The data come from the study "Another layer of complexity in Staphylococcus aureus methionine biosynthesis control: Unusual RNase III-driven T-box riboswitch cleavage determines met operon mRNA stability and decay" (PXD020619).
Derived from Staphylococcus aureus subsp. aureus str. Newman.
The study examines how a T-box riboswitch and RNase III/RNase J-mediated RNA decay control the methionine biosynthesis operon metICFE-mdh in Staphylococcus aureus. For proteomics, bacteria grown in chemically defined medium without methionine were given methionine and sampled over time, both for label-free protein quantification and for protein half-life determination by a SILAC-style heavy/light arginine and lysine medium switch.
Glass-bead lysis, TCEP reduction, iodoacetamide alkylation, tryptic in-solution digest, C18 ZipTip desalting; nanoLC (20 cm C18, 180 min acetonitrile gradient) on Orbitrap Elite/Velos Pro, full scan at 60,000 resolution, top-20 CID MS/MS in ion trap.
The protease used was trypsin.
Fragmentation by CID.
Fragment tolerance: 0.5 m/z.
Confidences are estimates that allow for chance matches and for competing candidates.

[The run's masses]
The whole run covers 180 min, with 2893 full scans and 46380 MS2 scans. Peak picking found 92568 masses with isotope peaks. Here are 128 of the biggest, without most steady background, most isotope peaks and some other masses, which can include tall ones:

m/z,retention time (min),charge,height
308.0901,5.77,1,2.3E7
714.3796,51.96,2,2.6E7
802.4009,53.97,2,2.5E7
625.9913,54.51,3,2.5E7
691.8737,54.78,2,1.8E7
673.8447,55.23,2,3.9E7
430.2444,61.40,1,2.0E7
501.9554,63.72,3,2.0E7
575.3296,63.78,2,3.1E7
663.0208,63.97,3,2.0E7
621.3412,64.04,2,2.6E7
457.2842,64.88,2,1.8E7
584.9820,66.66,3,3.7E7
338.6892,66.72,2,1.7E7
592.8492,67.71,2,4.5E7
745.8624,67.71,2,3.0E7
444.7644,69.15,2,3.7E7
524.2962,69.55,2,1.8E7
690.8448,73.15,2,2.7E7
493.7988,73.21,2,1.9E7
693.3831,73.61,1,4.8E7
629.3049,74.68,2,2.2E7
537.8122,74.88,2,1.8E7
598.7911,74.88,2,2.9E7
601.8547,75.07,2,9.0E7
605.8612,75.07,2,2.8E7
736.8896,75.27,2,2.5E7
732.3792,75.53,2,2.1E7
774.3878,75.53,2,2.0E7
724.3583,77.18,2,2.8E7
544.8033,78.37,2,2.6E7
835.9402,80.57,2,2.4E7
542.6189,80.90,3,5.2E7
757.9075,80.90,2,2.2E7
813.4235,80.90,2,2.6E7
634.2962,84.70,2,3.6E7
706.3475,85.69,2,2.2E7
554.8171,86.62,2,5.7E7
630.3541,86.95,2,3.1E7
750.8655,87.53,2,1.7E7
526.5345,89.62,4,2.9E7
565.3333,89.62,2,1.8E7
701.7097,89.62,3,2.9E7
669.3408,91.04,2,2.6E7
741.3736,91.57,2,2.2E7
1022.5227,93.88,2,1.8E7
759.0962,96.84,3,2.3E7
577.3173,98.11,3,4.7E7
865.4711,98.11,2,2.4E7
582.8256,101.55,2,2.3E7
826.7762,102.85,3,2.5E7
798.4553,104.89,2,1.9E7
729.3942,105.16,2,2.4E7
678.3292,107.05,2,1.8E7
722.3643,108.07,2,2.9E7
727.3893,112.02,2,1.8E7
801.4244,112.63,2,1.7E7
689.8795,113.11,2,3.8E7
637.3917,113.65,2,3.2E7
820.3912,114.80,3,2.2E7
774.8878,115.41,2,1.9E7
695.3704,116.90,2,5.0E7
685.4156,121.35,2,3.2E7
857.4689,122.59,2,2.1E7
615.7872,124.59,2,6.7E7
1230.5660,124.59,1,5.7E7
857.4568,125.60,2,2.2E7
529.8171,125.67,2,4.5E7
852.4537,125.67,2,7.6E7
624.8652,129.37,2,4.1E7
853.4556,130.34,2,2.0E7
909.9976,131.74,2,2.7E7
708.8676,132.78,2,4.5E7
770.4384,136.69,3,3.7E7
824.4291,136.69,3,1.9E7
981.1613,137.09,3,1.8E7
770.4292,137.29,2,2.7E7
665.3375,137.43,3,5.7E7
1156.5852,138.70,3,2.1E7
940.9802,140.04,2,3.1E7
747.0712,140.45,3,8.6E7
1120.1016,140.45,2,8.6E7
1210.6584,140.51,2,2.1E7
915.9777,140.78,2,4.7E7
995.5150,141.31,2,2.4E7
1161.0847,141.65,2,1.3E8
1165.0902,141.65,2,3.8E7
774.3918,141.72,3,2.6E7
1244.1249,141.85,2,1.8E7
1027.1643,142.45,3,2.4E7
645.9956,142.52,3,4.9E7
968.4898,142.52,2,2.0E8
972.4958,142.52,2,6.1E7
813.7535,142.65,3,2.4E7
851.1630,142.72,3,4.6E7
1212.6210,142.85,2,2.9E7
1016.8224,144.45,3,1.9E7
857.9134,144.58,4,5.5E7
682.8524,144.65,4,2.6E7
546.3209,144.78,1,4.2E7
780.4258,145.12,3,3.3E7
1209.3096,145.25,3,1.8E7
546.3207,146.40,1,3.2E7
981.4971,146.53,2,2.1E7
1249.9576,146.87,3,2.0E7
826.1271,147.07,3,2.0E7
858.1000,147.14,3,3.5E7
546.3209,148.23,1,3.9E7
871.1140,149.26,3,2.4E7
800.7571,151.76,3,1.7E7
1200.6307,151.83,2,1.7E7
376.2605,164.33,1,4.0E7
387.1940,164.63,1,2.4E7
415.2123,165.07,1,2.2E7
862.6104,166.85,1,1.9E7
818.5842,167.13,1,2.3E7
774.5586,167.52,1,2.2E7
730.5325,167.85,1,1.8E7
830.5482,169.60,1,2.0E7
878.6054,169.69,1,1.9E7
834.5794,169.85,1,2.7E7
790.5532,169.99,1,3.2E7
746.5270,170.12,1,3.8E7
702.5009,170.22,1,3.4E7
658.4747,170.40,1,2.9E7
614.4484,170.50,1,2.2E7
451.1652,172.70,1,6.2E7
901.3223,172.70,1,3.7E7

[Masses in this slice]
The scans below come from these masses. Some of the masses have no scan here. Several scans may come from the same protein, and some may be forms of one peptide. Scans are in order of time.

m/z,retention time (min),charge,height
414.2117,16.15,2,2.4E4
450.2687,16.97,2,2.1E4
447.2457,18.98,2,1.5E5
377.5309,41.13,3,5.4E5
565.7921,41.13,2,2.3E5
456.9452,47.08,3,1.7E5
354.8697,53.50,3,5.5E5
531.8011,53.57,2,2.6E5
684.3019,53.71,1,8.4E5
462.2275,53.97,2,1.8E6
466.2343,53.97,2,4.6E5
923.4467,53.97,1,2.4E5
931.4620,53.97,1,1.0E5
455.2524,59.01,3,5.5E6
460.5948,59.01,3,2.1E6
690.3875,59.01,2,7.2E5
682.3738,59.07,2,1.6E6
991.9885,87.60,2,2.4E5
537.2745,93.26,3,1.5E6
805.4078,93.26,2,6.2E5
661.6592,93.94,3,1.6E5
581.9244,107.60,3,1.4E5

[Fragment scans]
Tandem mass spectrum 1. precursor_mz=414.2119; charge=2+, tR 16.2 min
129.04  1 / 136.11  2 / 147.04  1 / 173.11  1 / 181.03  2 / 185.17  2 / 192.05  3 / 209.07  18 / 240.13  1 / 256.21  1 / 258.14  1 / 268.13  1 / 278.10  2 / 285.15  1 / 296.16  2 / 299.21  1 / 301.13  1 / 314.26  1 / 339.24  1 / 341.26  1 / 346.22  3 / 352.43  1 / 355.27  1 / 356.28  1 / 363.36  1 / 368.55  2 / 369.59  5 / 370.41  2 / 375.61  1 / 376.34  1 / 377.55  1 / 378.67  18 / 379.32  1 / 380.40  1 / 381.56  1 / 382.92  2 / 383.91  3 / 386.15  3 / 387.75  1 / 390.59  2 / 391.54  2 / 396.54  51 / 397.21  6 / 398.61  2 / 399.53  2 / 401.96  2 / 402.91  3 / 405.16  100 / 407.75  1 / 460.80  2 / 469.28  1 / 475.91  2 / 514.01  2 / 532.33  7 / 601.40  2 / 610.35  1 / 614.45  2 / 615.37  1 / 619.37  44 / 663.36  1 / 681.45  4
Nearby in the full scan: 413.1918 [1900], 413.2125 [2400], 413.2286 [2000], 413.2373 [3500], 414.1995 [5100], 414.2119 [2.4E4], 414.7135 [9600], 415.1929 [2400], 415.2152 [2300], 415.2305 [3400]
Potential peptides:
* AHSWGAAK, probability 99%
Interpreted peaks:
209.07 b2
278.10 b3-H2O
296.16 b3
346.22 y4
378.67 y7^2
405.16 precursor-H2O^2
532.33 y5
601.40 y6-H2O
619.37 y6
681.45 b7

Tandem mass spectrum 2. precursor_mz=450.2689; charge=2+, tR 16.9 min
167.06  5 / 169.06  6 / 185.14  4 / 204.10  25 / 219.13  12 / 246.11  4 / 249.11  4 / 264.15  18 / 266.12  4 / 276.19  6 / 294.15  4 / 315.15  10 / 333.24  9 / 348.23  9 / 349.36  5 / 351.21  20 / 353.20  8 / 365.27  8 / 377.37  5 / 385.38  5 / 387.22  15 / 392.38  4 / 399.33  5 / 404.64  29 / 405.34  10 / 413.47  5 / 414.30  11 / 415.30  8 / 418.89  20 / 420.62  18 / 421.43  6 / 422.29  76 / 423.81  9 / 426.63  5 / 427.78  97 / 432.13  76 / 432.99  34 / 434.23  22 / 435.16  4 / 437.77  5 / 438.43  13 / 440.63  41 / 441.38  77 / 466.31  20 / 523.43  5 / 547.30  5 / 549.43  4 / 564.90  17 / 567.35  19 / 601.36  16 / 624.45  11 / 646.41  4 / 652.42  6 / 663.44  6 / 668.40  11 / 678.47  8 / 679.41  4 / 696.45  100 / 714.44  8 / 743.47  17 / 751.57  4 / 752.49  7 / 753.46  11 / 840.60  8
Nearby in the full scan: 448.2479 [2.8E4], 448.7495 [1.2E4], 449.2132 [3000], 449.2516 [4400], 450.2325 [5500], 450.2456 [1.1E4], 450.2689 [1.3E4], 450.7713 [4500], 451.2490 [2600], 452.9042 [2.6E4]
Potential peptides:
* RPVITEK(cam), probability 75%
Interpreted peaks:
204.10 y1
315.15 y2-H2O
333.24 y2
353.20 b3
434.23 y3
435.16 y3 iso1
441.38 precursor-H2O^2
466.31 b4
547.30 y4
549.43 b5-H2O
567.35 b5
646.41 y5
668.40 a6
678.47 b6-H2O
696.45 b6
743.47 y6

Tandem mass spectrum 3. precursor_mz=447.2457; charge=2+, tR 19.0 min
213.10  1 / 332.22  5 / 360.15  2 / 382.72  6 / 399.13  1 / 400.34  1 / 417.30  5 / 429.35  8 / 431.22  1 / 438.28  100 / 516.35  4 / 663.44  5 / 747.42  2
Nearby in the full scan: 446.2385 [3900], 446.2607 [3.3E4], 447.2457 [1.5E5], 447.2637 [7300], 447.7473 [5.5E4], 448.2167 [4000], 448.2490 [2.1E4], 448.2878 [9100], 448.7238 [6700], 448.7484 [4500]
Potential peptides:
* ETFVNRK, probability 99%
Interpreted peaks:
213.10 b2-H2O
332.22 y5^2
360.15 b3-H2O
382.72 y6^2
417.30 y3
438.28 precursor-H2O^2
516.35 y4
663.44 y5

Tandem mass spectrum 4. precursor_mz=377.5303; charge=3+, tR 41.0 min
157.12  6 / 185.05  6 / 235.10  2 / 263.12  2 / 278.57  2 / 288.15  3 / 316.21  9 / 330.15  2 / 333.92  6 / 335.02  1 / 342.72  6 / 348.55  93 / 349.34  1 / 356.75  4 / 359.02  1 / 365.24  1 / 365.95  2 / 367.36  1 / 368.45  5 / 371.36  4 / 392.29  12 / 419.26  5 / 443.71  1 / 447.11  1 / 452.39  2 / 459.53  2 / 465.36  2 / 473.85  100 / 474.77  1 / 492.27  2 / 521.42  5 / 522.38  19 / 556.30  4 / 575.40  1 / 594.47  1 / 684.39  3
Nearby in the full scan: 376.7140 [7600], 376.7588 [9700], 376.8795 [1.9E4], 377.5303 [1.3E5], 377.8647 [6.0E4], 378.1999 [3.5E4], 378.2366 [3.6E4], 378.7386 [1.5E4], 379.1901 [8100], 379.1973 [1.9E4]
Potential peptides:
* SPYVQHMLR, probability 99%
Interpreted peaks:
185.05 b2
316.21 y7^3
330.15 b3-H2O
342.72 y5^2
348.55 y8^3
356.75 b6^2
392.29 y6^2
419.26 y3
473.85 y7^2
522.38 y8^2
556.30 y4
684.39 y5

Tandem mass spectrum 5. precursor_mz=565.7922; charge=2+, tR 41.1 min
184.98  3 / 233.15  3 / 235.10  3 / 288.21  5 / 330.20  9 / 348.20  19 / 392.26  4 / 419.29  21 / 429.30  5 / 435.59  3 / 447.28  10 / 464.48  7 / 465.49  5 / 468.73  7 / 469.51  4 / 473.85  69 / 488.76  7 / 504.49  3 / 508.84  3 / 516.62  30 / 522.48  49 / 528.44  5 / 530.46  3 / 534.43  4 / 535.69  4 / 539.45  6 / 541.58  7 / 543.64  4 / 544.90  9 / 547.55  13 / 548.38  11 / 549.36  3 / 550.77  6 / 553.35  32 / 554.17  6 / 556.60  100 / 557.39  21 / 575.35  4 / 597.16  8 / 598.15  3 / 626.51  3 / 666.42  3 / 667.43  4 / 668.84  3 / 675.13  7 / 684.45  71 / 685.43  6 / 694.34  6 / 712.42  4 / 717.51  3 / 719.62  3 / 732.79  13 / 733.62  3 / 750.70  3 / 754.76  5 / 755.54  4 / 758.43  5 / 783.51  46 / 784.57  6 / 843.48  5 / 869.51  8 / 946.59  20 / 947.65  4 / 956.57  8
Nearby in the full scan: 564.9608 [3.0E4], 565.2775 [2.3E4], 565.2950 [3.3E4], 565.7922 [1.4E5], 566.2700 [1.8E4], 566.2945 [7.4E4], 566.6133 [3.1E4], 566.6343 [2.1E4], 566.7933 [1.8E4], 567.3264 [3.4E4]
The same neutral mass as scan 4, at another charge and at about the same time. The peaks in common include scan 4's y3, y5, y6^2, y7^2 and y8^2.
Potential peptides:
* SPYVQHMLR, probability 99%
Interpreted peaks:
288.21 y2
330.20 b3-H2O
348.20 b3
392.26 y6^2
419.29 y3
429.30 b4-H2O
447.28 b4
473.85 y7^2
522.48 y8^2
539.45 y4-NH3
575.35 b5
666.42 y5-H2O
667.43 y5-NH3
684.45 y5
685.43 y5 iso1
694.34 b6-H2O
712.42 b6
783.51 y6
784.57 y6 iso1
843.48 b7
946.59 y7
947.65 y7 iso1
956.57 b8

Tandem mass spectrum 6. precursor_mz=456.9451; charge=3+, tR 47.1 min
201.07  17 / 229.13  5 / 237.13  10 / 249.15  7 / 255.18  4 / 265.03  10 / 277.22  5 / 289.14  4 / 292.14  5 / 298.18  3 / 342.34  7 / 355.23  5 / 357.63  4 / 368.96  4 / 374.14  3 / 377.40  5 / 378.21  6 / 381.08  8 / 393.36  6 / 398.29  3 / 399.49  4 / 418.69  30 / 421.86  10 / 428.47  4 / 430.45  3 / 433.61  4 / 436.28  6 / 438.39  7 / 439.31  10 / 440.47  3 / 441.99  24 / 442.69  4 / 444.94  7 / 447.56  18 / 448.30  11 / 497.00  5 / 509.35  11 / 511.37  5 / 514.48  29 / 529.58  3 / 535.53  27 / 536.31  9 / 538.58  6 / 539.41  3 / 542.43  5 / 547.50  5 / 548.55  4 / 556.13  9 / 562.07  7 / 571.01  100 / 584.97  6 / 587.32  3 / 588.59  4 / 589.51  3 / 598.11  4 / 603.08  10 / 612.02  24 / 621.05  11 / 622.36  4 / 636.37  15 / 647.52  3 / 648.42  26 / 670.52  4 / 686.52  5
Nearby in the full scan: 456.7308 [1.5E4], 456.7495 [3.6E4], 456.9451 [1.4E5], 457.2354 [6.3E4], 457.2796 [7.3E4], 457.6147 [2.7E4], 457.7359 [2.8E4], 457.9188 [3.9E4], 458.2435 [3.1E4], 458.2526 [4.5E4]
Potential peptides:
* DILK(cam)RPVITEK, probability 70%
Interpreted peaks:
201.07 a2
229.13 b2
381.08 y9^3
421.86 y7^2
509.35 b4-H2O
514.48 y8^2
571.01 y9^2
603.08 b10-H2O^2
612.02 b10^2
686.52 y6

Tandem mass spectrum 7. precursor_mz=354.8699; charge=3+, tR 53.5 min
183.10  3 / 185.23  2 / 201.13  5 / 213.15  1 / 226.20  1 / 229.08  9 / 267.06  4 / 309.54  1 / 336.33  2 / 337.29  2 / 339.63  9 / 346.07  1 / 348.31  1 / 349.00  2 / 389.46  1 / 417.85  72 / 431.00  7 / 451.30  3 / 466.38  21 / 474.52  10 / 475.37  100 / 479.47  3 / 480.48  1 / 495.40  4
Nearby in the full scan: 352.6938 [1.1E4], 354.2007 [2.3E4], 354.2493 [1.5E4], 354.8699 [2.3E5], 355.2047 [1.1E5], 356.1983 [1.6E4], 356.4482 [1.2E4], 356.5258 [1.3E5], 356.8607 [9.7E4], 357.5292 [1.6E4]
Potential peptides:
* IDGVVKFER, probability 99%
Interpreted peaks:
201.13 a2
229.08 b2
339.63 y5^2
349.00 precursor-H2O^3
417.85 y7^2
451.30 y3
466.38 y8-H2O^2 or b5-H2O
475.37 y8^2

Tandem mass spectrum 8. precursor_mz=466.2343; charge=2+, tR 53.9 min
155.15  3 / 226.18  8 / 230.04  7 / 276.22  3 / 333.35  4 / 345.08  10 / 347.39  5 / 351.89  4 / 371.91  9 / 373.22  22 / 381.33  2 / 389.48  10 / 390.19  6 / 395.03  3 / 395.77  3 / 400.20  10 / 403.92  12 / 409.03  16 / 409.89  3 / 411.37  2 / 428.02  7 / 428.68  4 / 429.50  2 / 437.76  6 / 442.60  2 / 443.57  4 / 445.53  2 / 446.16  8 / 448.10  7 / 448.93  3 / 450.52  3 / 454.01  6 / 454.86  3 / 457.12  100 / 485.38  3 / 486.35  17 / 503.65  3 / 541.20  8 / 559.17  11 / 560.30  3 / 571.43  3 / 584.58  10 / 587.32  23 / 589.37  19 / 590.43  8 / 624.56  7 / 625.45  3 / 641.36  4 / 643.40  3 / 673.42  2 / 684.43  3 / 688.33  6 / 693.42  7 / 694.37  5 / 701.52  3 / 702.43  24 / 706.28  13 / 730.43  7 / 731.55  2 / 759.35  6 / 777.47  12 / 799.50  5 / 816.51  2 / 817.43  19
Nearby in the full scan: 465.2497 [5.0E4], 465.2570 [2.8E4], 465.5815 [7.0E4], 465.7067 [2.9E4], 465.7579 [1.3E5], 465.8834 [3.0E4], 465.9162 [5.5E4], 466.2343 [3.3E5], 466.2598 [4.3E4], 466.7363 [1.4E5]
Potential peptides:
* GGDDTLFAK(+8), probability 99%
Interpreted peaks:
155.15 y1
226.18 y2
230.04 b3
345.08 b4
373.22 y3
400.20 y7-H2O^2
437.76 y8^2
446.16 b5
457.12 precursor-H2O^2
486.35 y4
541.20 b6-H2O
559.17 b6
560.30 b6 iso1
587.32 y5
684.43 y6-H2O
688.33 b7-H2O
702.43 y6
706.28 b7
759.35 b8-H2O
777.47 b8
799.50 y7-H2O
817.43 y7

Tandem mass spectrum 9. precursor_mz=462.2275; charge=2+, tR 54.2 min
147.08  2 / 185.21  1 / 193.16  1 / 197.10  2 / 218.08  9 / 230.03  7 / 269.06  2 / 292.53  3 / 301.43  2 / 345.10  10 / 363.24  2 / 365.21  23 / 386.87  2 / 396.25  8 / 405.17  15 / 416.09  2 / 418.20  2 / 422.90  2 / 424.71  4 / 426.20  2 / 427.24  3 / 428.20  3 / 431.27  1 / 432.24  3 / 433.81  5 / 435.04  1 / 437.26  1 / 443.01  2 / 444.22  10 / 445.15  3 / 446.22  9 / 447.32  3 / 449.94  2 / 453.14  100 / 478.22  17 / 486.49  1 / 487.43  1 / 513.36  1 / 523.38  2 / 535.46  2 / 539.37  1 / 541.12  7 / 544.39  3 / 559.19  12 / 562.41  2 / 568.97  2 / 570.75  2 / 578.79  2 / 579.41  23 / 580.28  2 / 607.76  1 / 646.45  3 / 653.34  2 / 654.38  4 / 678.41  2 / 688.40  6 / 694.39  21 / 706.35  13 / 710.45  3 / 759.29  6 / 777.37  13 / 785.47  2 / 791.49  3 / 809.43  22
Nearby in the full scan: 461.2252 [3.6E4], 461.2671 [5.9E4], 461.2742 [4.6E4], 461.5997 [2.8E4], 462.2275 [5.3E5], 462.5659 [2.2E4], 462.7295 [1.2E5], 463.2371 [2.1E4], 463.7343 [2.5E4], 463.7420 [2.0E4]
Against scan 8, this peptide measures about 8.01 Da lighter. Shared peaks include that scan's b3, b4, b5, b6, b7 and b8. Moved by the same mass: scan 8's y1 to 147.08, y2 to 218.08, y3 to 365.21, y4 to 478.22, y5 to 579.41.
Potential peptides:
* GGDDTLFAK, probability 99%
Interpreted peaks:
147.08 y1
218.08 y2
230.03 b3
345.10 b4
365.21 y3
405.17 y7^2
428.20 b5-H2O
433.81 y8^2
446.22 b5
447.32 b5 iso1
453.14 precursor-H2O^2
478.22 y4
559.19 b6
579.41 y5
580.28 y5 iso1
678.41 a7
688.40 b7-H2O
694.39 y6
706.35 b7
759.29 b8-H2O
777.37 b8
791.49 y7-H2O
809.43 y7

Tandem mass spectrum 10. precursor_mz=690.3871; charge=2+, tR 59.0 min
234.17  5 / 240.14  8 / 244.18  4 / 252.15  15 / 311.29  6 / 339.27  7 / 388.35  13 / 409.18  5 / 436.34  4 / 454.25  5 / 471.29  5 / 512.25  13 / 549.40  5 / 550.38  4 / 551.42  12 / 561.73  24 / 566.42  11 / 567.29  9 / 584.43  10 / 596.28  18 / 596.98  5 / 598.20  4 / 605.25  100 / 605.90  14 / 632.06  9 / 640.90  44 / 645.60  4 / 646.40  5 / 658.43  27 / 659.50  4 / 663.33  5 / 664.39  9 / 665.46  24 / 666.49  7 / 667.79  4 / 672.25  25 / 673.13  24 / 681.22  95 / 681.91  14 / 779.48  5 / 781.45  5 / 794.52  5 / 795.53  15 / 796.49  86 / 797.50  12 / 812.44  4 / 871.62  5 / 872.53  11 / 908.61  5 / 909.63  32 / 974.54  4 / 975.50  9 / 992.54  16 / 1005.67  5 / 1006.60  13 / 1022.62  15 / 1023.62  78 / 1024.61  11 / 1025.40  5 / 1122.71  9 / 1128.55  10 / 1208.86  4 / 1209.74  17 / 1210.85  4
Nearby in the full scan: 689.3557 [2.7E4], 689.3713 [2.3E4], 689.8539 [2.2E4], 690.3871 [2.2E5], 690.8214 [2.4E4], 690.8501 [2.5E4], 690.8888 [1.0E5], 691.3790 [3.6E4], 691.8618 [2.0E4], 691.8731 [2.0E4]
Potential peptides:
* VASVNIMNYK(+8)PK(+8), probability 99%
Interpreted peaks:
234.17 y2-H2O
240.14 b3-H2O
252.15 y2
339.27 b4-H2O
388.35 y3
454.25 b5-NH3
471.29 b5
512.25 y8^2
551.42 y4
566.42 b6-H2O
584.43 b6
605.25 y10^2
632.06 y11-H2O^2
640.90 y11^2
665.46 y5
666.49 y5 iso1
681.22 precursor-H2O^2
779.48 y6-NH3
796.49 y6
797.50 y6 iso1
812.44 b8-NH3
909.63 y7
974.54 b9-H2O
975.50 b9-NH3
992.54 b9
1005.67 y8-H2O
1006.60 y8-NH3
1023.62 y8
1024.61 y8 iso1
1122.71 y9
1128.55 b10
1209.74 y10
1210.85 y10 iso1

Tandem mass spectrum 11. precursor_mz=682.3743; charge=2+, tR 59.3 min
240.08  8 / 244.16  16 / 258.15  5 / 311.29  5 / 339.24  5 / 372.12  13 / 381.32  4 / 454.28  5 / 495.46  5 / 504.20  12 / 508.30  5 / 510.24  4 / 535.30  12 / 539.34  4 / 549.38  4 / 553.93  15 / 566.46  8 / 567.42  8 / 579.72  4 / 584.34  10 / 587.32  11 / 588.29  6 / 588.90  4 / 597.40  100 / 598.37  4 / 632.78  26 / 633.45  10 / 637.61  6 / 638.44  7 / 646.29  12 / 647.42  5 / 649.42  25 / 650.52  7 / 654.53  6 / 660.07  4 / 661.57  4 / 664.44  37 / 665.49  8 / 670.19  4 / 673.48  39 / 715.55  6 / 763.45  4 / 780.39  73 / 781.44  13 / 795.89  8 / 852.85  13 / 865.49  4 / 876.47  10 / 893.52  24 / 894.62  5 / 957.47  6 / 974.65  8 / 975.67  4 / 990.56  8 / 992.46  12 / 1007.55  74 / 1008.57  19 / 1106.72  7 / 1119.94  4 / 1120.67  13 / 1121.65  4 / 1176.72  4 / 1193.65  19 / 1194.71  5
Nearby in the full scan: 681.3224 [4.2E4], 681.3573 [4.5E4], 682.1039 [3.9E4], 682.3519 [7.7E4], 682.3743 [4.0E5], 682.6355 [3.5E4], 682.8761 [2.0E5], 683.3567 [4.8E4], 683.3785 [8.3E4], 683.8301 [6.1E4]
Relative to scan 10, the neutral mass is about 16.03 Da lighter. Recurring here: that scan's b6 and b9. Shifted by that mass: that scan's y3 to 372.12, y4 to 535.30, y5 to 649.42, y6 to 780.39, y7 to 893.52.
Potential peptides:
* VASVNIMNYKPK, probability 99%
Interpreted peaks:
240.08 b3-H2O
244.16 y2
258.15 b3
339.24 b4-H2O
372.12 y3
454.28 b5-NH3
504.20 y8^2
535.30 y4
553.93 y9^2
566.46 b6-H2O
584.34 b6
597.40 y10^2
632.78 y11^2
649.42 y5
650.52 y5 iso1
673.48 precursor-H2O^2
763.45 y6-NH3
780.39 y6
781.44 y6 iso1
876.47 y7-NH3
893.52 y7
894.62 y7 iso1
990.56 y8-NH3
992.46 b9
1007.55 y8
1008.57 y8 iso1
1106.72 y9
1120.67 b10
1121.65 b10 iso1
1193.65 y10
1194.71 y10 iso1

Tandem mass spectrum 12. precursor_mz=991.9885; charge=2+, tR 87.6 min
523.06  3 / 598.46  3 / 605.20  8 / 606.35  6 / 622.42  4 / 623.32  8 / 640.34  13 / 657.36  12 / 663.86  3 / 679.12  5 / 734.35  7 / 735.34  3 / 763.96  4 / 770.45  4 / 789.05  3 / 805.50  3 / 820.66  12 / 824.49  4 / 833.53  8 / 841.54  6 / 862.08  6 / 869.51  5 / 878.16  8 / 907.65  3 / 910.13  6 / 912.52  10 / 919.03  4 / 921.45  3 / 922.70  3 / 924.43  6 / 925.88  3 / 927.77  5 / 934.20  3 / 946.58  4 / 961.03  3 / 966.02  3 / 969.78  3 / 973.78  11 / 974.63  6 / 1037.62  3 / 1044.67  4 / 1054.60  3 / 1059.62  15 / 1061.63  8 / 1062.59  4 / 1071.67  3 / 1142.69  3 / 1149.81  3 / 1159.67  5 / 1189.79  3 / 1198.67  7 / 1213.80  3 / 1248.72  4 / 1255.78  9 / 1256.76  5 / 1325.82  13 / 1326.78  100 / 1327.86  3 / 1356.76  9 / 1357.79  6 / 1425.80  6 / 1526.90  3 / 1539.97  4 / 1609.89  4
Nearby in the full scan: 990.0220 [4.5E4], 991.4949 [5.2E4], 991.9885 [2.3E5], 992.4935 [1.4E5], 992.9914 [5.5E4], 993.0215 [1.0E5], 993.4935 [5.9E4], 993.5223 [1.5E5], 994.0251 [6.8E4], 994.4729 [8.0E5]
Potential peptides:
* LNDLGLTGHDIVEMNGQR picked at isotope +1, probability 90%
Interpreted peaks:
598.46 a6
605.20 y5
679.12 y12^2
734.35 y6
735.34 y6 iso1
763.96 y14^2
820.66 y15^2
833.53 y7
878.16 y16^2
921.45 b9
946.58 y8
1044.67 y9-NH3
1061.63 y9
1062.59 y9 iso1
1149.81 b11
1198.67 y10
1248.72 b12
1255.78 y11
1256.76 y11 iso1
1356.76 y12
1357.79 y12 iso1
1526.90 y14

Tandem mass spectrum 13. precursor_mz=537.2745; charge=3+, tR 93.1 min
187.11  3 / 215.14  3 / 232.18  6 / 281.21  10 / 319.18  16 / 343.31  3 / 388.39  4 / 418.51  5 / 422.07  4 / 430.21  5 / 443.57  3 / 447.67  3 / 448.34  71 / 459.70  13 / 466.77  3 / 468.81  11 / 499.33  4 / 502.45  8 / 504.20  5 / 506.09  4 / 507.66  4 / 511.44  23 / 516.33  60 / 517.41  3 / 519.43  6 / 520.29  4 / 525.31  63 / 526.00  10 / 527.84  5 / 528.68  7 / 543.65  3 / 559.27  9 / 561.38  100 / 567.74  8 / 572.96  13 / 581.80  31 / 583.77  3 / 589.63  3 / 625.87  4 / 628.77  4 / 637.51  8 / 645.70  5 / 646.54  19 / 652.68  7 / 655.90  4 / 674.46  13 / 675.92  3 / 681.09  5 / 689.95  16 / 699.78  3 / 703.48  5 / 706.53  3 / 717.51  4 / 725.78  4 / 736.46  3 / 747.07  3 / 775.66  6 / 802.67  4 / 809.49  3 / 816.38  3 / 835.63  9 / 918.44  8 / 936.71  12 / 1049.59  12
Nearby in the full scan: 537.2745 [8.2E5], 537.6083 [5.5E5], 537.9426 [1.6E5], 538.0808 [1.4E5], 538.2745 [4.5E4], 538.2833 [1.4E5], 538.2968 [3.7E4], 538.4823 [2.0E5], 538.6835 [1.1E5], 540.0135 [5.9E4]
Potential peptides:
* VSKEDFETILESGR, probability 99%
Interpreted peaks:
187.11 b2
215.14 y2-NH3
232.18 y2
281.21 y5^2
319.18 y3
388.39 y7^2
418.51 b7^2
448.34 y4
459.70 b8-H2O^2
468.81 b8^2
516.33 b9-H2O^2
525.31 b9^2
559.27 b5
561.38 y5
572.96 b10-H2O^2
581.80 b10^2
637.51 b11-H2O^2
646.54 b11^2
674.46 y6
689.95 b12^2
706.53 b6
775.66 y7
835.63 b7
936.71 b8
1049.59 b9

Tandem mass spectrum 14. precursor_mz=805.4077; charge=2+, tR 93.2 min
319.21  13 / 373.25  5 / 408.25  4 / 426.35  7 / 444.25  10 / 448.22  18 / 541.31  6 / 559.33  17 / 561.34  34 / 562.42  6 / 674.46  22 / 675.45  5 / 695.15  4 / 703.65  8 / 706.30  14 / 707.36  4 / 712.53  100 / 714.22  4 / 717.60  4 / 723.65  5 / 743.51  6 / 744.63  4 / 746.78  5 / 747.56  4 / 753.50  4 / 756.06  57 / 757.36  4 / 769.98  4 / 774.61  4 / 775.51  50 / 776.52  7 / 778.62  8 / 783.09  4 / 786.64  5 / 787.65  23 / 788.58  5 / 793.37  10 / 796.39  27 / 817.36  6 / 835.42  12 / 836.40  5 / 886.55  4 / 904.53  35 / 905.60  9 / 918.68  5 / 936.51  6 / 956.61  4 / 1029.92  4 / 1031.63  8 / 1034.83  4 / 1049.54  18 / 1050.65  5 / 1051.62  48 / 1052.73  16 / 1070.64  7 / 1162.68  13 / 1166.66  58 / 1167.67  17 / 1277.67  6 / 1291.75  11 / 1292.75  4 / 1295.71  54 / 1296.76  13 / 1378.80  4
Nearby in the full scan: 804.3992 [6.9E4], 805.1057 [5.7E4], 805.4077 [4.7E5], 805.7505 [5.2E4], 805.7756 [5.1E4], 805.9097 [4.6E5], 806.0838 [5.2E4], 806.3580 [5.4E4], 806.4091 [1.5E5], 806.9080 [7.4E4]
The same neutral mass as scan 13, at another charge and at about the same time. The peaks in common include scan 13's b7, b8, b9, y3, y4, y5, y6 and y7.
Potential peptides:
* VSKEDFETILESGR, probability 99%
Interpreted peaks:
319.21 y3
426.35 b4-H2O
444.25 b4
448.22 y4
541.31 b5-H2O
559.33 b5
561.34 y5
562.42 y5 iso1
674.46 y6
675.45 y6 iso1
703.65 y12-H2O^2
706.30 b6
707.36 b6 iso1
712.53 y12^2
756.06 y13^2
775.51 y7
776.52 y7 iso1
796.39 precursor-H2O^2
817.36 b7-H2O
835.42 b7
836.40 b7 iso1
886.55 y8-H2O
904.53 y8
905.60 y8 iso1
936.51 b8
1031.63 b9-H2O
1049.54 b9
1050.65 b9 iso1
1051.62 y9
1052.73 y9 iso1
1162.68 b10
1166.66 y10
1167.67 y10 iso1
1277.67 y11-H2O
1291.75 b11
1292.75 b11 iso1
1295.71 y11
1296.76 y11 iso1
1378.80 b12

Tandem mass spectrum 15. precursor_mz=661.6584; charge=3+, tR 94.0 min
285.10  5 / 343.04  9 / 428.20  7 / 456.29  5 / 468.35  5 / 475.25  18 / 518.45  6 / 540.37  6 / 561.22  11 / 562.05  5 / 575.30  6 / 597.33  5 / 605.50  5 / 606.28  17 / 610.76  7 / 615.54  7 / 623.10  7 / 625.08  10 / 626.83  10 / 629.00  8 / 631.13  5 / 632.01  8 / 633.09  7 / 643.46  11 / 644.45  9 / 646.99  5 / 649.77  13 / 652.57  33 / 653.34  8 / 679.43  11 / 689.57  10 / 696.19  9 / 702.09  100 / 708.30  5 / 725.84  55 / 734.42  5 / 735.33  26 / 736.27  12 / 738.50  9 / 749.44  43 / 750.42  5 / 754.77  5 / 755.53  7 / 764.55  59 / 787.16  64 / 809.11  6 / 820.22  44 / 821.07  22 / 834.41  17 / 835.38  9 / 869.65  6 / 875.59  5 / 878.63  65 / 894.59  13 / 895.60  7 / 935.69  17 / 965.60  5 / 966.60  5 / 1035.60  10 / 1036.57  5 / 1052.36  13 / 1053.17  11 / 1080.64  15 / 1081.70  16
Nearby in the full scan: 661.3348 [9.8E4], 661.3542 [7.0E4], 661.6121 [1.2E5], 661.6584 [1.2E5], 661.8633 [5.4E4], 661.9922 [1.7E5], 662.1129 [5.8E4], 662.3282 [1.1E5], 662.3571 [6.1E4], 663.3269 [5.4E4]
Potential peptides:
* LNDLGLTGHDIVEMDGQR, probability 99%
Interpreted peaks:
285.10 y2-H2O
343.04 b3
456.29 b4
475.25 y4
575.30 b11^2
606.28 y5
625.08 b12^2
629.00 y11^2
679.43 y12^2
689.57 b13^2
735.33 y6
736.27 y6 iso1
764.55 y14^2
834.41 y7
835.38 y7 iso1
878.63 y16^2
935.69 y17^2

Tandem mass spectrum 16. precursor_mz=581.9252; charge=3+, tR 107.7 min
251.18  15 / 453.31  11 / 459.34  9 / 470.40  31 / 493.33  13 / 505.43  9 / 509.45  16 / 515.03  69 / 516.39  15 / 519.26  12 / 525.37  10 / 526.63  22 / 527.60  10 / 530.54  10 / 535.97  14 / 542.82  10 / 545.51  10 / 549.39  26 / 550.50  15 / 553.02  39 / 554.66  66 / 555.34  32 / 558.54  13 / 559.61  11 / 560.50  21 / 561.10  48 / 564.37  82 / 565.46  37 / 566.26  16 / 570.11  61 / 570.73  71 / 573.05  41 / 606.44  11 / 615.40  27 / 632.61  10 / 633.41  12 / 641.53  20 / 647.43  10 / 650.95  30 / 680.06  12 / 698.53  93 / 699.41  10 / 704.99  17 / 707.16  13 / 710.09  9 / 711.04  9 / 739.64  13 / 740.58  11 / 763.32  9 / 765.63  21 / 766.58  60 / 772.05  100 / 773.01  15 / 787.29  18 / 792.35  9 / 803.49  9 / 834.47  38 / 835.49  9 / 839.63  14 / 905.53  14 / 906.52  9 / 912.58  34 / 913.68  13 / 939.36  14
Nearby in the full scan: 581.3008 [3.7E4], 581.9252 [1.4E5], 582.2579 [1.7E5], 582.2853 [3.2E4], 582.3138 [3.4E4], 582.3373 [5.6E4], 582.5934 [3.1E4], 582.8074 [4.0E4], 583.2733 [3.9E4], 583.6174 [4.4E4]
Potential peptides:
* SNM(ox)NQTIM(ox)DAFHFR, probability 99%
Interpreted peaks:
459.34 y3
470.40 y7^2
515.03 y12^3
553.02 y13^3
570.11 b10^2
606.44 y4
641.53 y10^2
698.53 y11^2
772.05 y12^2
792.35 y6
939.36 y7

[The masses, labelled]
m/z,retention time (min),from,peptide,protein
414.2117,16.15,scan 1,AHSWGAAK,SAV2523
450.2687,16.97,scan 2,RPVITEK(cam) (uncertain),"rplW, if the peptide is right"
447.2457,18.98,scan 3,ETFVNRK,Uncharacterized protein (A0A0H3KHI4)
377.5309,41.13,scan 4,SPYVQHMLR,SAV2523
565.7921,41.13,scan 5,SPYVQHMLR,SAV2523
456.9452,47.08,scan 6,DILK(cam)RPVITEK (uncertain),"rplW, if the peptide is right"
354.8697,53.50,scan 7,IDGVVKFER,rpmA
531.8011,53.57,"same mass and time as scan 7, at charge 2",IDGVVKFER,rpmA
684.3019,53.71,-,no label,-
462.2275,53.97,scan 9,GGDDTLFAK,rpmA
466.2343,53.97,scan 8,GGDDTLFAK(+8),rpmA
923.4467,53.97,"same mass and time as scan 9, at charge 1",GGDDTLFAK,rpmA
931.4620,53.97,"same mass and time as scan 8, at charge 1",GGDDTLFAK(+8),rpmA
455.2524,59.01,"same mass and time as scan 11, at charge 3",VASVNIMNYKPK,rplW
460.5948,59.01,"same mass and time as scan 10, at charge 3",VASVNIMNYK(+8)PK(+8),rplW
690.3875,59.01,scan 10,VASVNIMNYK(+8)PK(+8),rplW
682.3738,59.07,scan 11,VASVNIMNYKPK,rplW
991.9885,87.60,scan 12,LNDLGLTGHDIVEMNGQR picked at isotope +1,Glyoxalase family protein (A0A0H3K8N6)
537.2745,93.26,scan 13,VSKEDFETILESGR,SAV2523
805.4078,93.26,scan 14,VSKEDFETILESGR,SAV2523
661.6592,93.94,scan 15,LNDLGLTGHDIVEMDGQR,Glyoxalase family protein (A0A0H3K8N6) (or a close relative)
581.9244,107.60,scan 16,SNM(ox)NQTIM(ox)DAFHFR,SAV2523

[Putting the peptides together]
- Scans 1, 4, 5, 13, 14 and 16: 4 peptides of Putative NAD(P)H nitroreductase SAV2523 (SAV2523, Q99RB2). These scans cover residues 2-15, 27-40, 67-74 and 95-103 of its 223 residues.
- Scans 7, 8 and 9: 2 peptides of Large ribosomal subunit protein bL27 (rpmA, A6QHI7). These scans cover residues 62-79 of its 94 residues.
- Scans 12 and 15: 2 peptides of Glyoxalase family protein (NWMN_1416, A0A0H3K8N6). These scans cover residues 90-107 of its 123 residues. 1 of the peptides could also come from a close relative.